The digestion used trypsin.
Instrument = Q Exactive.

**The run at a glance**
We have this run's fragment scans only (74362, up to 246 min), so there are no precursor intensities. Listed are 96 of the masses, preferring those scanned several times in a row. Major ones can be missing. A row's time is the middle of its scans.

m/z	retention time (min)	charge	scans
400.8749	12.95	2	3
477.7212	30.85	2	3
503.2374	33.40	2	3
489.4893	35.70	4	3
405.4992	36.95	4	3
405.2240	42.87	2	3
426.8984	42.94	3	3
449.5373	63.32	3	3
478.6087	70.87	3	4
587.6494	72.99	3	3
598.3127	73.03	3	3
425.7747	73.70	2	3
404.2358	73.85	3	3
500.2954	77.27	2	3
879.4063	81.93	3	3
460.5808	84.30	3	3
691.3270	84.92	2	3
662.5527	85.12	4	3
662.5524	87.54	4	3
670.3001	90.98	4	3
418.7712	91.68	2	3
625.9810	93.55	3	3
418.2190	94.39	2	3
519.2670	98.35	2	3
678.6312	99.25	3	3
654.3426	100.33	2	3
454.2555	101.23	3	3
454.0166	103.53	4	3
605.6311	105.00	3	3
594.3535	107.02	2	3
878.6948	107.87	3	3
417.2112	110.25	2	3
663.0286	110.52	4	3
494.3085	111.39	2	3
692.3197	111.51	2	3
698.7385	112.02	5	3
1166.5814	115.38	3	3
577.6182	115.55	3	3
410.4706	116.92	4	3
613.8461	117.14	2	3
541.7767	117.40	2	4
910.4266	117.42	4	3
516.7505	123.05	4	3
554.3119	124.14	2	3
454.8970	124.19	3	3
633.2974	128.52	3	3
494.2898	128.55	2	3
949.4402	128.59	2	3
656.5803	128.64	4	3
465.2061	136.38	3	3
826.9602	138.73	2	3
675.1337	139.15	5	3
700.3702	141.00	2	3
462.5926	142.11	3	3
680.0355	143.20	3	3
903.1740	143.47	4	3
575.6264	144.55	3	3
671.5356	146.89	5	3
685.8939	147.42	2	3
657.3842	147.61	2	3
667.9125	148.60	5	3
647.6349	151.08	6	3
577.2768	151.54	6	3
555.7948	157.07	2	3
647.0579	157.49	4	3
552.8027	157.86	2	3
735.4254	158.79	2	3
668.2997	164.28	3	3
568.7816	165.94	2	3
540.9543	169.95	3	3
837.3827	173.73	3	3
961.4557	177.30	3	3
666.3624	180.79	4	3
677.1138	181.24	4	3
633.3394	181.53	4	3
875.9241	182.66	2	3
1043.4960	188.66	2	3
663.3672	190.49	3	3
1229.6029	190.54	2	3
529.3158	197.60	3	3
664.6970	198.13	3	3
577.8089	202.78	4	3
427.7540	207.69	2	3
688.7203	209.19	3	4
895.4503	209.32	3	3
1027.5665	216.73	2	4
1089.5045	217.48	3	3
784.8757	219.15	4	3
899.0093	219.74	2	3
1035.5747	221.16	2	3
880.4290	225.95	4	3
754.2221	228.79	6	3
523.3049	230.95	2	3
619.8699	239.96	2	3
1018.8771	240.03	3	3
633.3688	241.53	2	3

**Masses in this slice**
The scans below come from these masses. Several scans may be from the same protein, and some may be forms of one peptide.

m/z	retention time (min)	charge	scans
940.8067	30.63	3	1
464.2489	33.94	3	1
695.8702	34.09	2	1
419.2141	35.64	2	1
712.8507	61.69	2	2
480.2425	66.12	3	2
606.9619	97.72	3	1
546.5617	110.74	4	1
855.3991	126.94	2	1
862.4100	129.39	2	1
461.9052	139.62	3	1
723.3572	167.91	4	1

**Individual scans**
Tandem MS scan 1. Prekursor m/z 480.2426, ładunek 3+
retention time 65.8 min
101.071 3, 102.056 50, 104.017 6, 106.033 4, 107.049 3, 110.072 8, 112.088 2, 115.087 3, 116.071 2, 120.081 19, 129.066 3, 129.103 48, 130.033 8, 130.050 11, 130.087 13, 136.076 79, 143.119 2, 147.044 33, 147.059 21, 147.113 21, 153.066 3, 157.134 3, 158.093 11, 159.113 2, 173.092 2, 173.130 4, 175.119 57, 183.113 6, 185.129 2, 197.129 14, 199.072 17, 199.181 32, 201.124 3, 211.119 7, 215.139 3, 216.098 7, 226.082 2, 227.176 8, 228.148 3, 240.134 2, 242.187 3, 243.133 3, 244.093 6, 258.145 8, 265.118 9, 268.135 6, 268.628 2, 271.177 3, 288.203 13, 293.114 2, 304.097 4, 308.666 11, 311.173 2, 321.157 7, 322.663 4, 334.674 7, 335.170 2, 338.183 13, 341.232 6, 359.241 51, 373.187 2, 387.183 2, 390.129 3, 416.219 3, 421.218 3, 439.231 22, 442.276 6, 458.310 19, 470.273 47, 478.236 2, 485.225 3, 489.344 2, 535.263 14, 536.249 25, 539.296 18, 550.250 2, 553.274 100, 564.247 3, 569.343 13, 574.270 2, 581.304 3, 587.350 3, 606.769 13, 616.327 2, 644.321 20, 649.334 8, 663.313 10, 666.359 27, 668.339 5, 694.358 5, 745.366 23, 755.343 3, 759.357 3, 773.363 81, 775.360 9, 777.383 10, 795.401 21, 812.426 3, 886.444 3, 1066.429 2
Fragment annotation: 175.119: y1 | 338.183: y2 | 439.231: y3 | 553.274: y4 | 666.359: y5 | 795.401: y6 | 485.225: y7++ | 228.148: b2 | 341.232: b3 | 470.273: b4 | 644.321: b5 | 322.663: b5++ | 773.363: b6 | 387.183: b6++ | 886.444: b7 | 158.093: y1-NH3 | 321.157: y2-NH3 | 421.218: y3-H2O | 535.263: y4-H2O | 536.249: y4-NH3 | 268.135: y4-H2O++ | 268.628: y4-NH3++ | 649.334: y5-NH3 | 777.383: y6-H2O | 211.119: b2-NH3 | 442.276: a4 | 616.327: a5 | 745.366: a6 | 215.139: internal LE-CO | 216.098: internal NT | 243.133: internal LE | 265.118: internal TY | 304.097: internal EC[+71.0371] | 102.056: imm. E | 112.088: imm. R-NH3 | 136.076: imm. Y
Best candidate: ARLEC[+71.0371]EINTYR [90%]

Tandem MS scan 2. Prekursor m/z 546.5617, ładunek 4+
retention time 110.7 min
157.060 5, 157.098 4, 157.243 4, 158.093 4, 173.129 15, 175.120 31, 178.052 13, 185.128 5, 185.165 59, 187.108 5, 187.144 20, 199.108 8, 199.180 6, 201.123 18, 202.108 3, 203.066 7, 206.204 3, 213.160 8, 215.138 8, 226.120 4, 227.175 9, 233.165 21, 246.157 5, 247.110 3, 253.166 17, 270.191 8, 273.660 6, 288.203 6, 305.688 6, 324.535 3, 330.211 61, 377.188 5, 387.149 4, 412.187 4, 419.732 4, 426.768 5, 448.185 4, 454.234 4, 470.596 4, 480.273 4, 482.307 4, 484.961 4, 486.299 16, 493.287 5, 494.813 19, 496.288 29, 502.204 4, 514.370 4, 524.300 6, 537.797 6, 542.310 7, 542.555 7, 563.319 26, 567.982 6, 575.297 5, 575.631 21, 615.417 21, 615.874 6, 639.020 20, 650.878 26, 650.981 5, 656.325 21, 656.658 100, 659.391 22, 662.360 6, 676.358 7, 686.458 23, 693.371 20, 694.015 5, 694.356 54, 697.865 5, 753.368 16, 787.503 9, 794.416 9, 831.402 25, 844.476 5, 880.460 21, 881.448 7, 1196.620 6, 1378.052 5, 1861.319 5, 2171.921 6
Fragment annotation: 175.120: y1 | 482.307: y4 | 494.813: y8++ | 330.211: y8+++ | 615.874: y10++ | 659.391: y11++ | 844.476: y14++ | 563.319: y14+++ | 270.191: b2 | 496.288: b4 | 753.368: b6 | 377.188: b6++ | 567.982: b14+++ | 158.093: y1-NH3 | 486.299: y8-NH3++ | 650.878: y11-NH3++ | 253.166: b2-NH3 | 542.310: prec-NH3++++
Best candidate: LRPEPC[+57.0215]ISLEPRPRPLPR [90%]

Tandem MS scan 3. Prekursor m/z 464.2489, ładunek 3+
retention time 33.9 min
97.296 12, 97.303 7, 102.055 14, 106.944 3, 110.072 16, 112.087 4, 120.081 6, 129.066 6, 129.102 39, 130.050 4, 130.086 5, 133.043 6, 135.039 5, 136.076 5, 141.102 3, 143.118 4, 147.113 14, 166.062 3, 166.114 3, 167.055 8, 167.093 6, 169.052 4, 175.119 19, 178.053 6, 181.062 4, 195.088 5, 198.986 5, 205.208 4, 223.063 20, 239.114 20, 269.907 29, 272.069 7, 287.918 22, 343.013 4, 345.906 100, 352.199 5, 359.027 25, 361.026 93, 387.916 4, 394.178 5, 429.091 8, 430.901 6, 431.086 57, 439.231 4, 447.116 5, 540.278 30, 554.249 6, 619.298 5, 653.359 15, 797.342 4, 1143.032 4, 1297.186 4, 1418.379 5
Fragment annotation: 175.119: y1 | 439.231: y3 | 540.278: y4 | 653.359: y5 | 239.114: b2 | 352.199: b3 | 102.055: imm. E | 110.072: imm. H | 112.087: imm. R-NH3 | 136.076: imm. Y
Best candidate: THLEKEITTYR [99%]

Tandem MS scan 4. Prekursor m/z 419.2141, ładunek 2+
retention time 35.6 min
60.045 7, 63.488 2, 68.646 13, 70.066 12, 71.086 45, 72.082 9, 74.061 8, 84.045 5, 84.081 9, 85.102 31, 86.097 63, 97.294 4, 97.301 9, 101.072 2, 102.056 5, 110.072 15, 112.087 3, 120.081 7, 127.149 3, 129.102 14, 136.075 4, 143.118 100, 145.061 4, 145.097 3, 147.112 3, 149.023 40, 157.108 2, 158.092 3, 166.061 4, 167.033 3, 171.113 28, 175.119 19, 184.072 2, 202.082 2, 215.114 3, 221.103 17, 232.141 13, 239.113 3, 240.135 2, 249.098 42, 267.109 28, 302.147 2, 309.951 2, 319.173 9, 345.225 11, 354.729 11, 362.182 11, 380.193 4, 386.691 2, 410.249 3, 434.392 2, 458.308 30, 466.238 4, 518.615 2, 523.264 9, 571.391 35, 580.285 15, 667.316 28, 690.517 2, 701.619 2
Fragment annotation: 175.119: y1 | 319.173: y3 | 466.238: y4 | 523.264: y5 | 580.285: y6 | 667.316: y7 | 171.113: b2 | 157.108: y1-H2O | 158.092: y1-NH3 | 302.147: y3-NH3 | 240.135: b3-H2O | 143.118: a2 | 184.072: internal SGG-H2O | 202.082: internal SGG | 60.045: imm. S | 86.097: imm. L/I | 112.087: imm. R-NH3 | 120.081: imm. F
Best candidate: GLSGGFGSR [98%]
Looks chimeric with: EHILLGR/2 at m/z 419.25, with 232.141: y2 | 267.109: b2 | 345.225: y3 | 380.193: b3 | 458.308: y4 | 571.391: y5

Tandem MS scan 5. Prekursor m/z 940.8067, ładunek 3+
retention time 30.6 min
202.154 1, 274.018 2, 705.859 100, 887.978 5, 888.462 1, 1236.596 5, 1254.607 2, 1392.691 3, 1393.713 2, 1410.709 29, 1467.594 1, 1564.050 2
Fragment annotation: nothing assigned
Best candidate: unidentified

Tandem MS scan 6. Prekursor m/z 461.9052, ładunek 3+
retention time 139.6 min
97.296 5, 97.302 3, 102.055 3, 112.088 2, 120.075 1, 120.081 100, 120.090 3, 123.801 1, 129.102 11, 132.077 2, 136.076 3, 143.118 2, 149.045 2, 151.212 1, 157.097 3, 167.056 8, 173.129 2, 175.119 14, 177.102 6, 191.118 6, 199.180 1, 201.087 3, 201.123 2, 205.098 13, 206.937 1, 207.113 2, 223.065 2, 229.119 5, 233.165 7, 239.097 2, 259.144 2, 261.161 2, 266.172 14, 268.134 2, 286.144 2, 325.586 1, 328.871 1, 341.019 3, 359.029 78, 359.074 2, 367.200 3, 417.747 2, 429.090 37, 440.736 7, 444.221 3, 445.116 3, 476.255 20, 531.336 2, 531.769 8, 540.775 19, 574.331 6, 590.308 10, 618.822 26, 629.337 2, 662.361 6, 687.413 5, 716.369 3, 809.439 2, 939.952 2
Fragment annotation: 175.119: y1 | 531.336: y4 | 266.172: y4++ | 367.200: y6++ | 440.736: y7++ | 476.255: y8++ | 540.775: y9++ | 590.308: y10++ | 618.822: y11++ | 205.098: b2 | 629.337: y5-NH3 | 716.369: y6-NH3 | 531.769: y9-H2O++ | 177.102: a2 | 129.102: internal GV-CO | 157.097: internal GV | 173.129: internal SI-CO | 201.087: internal EA | 201.123: internal SI | 229.119: internal VE | 102.055: imm. E | 112.088: imm. R-NH3 | 120.081: imm. F
Best candidate: FGVEAFSDSIRR [99%]

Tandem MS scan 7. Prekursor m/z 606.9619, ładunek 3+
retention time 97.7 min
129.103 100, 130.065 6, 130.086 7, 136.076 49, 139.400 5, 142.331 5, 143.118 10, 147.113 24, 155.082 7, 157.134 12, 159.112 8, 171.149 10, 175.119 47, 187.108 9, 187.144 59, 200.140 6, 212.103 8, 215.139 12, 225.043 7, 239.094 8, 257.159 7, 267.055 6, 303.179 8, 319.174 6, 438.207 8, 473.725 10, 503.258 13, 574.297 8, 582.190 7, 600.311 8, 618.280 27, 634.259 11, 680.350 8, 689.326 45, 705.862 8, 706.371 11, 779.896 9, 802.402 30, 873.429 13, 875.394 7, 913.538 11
Fragment annotation: 175.119: y1 | 303.179: y2 | 503.258: y4 | 618.280: y5 | 689.326: y6 | 802.402: y7 | 873.429: y8 | 257.159: b2 | 473.725: b8++
Best candidate: KQC[+57.0215]ADLETAIADAEQR [98%]

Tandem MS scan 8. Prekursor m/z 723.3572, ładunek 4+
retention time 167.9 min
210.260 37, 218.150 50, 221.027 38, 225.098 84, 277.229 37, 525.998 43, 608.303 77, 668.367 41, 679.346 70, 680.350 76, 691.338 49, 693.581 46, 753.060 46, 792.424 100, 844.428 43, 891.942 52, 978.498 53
Fragment annotation: 218.150: y2 | 608.303: y5 | 679.346: y6 | 792.424: y7 | 978.498: y9 | 225.098: b2 | 891.942: b15++ | 680.350: y6 isotope
Best candidate: SHC[+57.0215]LKLEENIKTAEEQGELAFQDAK isolated at M+2 [85%]

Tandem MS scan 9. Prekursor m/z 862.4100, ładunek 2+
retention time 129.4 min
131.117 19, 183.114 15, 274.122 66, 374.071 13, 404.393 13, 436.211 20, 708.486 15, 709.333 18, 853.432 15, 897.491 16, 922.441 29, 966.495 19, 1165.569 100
Fragment annotation: 436.211: y4 | 709.333: y6 | 922.441: y8 | 1165.569: y11 | 274.122: b2
Best candidate: LC[+57.0215]EGVGSVNVC[+71.0371]VSSSR [40%]

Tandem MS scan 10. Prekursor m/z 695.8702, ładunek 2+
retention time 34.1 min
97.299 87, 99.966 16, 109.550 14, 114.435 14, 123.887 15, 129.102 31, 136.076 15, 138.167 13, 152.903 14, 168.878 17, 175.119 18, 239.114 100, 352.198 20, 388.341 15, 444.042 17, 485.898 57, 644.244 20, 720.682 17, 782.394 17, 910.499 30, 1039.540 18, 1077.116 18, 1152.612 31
Same neutral mass as scan 3, in a different charge state and at about the same time. The peaks in common include scan 3's b2, b3 and y1.
Fragment annotation: 175.119: y1 | 910.499: y7 | 1039.540: y8 | 239.114: b2 | 352.198: b3 | 136.076: imm. Y
Best candidate: THLEKEITTYR [99%]

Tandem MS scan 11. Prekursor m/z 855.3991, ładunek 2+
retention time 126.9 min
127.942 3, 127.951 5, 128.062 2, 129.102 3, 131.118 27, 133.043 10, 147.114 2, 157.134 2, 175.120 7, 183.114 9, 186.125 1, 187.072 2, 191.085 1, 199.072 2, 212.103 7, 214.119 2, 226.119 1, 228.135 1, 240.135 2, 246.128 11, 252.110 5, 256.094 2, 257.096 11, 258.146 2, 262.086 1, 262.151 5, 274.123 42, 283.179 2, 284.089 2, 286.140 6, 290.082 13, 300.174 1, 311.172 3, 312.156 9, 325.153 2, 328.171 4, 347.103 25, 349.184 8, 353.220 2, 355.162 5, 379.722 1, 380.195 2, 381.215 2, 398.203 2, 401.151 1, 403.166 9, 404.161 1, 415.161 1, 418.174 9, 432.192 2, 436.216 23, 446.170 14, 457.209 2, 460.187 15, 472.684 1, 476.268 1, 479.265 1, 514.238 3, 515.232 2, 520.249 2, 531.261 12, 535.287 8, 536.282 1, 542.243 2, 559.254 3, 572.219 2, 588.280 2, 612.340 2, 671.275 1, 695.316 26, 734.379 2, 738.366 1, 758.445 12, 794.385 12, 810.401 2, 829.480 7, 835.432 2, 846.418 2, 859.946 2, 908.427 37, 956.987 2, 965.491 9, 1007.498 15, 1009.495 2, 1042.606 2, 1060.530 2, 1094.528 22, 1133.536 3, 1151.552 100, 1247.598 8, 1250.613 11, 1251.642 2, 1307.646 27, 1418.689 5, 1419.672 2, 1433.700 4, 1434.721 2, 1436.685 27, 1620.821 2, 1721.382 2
Fragment annotation: 175.120: y1 | 262.151: y2 | 349.184: y3 | 436.216: y4 | 535.287: y5 | 695.316: y6 | 794.385: y7 | 908.427: y8 | 1007.498: y9 | 1094.528: y10 | 1151.552: y11 | 1250.613: y12 | 1307.646: y13 | 1436.685: y14 | 274.123: b2 | 403.166: b3 | 460.187: b4 | 559.254: b5 | 1133.536: y11-H2O | 246.128: a2 | 432.192: a4 | 531.261: a5 | 186.125: internal VN-CO | 187.072: internal EG | 214.119: internal VN | 262.086: internal C[+57.0215]E-CO | 286.140: internal EGV | 290.082: internal C[+57.0215]E | 347.103: internal C[+57.0215]EG | 446.170: internal C[+57.0215]EGV | 133.043: imm. C(cam)
Best candidate: LC[+57.0215]EGVGSVNVC[+57.0215]VSSSR [99%]
Looks chimeric with: MSGEC[+57.0215]APNVSVSVSTSHTTISGGGSR/3 at m/z 855.72, with 520.249: y6 | 734.379: y8 | 835.432: y9 | 1247.598: y13 | 1433.700: y15

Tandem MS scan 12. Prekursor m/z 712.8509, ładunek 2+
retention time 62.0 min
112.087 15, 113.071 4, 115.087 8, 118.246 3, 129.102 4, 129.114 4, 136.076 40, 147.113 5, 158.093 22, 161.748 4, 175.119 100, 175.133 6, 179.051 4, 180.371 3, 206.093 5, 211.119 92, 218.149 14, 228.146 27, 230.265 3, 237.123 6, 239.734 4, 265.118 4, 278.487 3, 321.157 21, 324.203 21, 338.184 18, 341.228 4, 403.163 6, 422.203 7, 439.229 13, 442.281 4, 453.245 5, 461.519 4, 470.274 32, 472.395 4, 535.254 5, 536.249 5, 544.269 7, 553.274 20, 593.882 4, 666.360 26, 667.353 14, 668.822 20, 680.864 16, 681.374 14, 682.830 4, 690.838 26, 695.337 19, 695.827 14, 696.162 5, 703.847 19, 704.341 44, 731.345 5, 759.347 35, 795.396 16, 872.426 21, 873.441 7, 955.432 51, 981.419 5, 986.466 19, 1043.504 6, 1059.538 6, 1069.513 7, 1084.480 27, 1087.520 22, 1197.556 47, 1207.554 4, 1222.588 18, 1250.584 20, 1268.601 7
Against scan 1, the neutral mass is about 14.02 Da lighter. Shared peaks include that scan's b3, b4, y1, y2, y3, y4, y5 and y6. Shifted by that mass: that scan's b6 to 759.347, b7 to 872.426.
Fragment annotation: 175.119: y1 | 338.184: y2 | 439.229: y3 | 553.274: y4 | 666.360: y5 | 795.396: y6 | 955.432: y7 | 1084.480: y8 | 1197.556: y9 | 228.146: b2 | 341.228: b3 | 470.274: b4 | 759.347: b6 | 872.426: b7 | 986.466: b8 | 1087.520: b9 | 544.269: b9++ | 1250.584: b10 | 158.093: y1-NH3 | 321.157: y2-NH3 | 422.203: y3-NH3 | 535.254: y4-H2O | 536.249: y4-NH3 | 668.822: y10-NH3++ | 211.119: b2-NH3 | 324.203: b3-NH3 | 453.245: b4-NH3 | 1069.513: b9-H2O | 442.281: a4 | 1222.588: a10 | 703.847: prec-H2O++ | 704.341: prec-NH3++ | 237.123: internal TY-CO | 265.118: internal TY | 403.163: internal LEC[+57.0215] | 112.087: imm. R-NH3 | 129.114: imm. R | 136.076: imm. Y
Best candidate: ARLEC[+57.0215]EINTYR [99%]

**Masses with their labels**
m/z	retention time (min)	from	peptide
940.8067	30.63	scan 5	no label
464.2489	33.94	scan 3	THLEKEITTYR
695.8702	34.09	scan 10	THLEKEITTYR
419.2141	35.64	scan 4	GLSGGFGSR
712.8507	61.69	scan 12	ARLEC[+57.0215]EINTYR
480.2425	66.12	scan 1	ARLEC[+71.0371]EINTYR
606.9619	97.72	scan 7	KQC[+57.0215]ADLETAIADAEQR
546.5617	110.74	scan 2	LRPEPC[+57.0215]ISLEPRPRPLPR
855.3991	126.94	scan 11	LC[+57.0215]EGVGSVNVC[+57.0215]VSSSR
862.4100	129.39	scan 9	LC[+57.0215]EGVGSVNVC[+71.0371]VSSSR (only a guess)
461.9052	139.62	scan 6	FGVEAFSDSIRR
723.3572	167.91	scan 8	SHC[+57.0215]LKLEENIKTAEEQGELAFQDAK isolated at M+2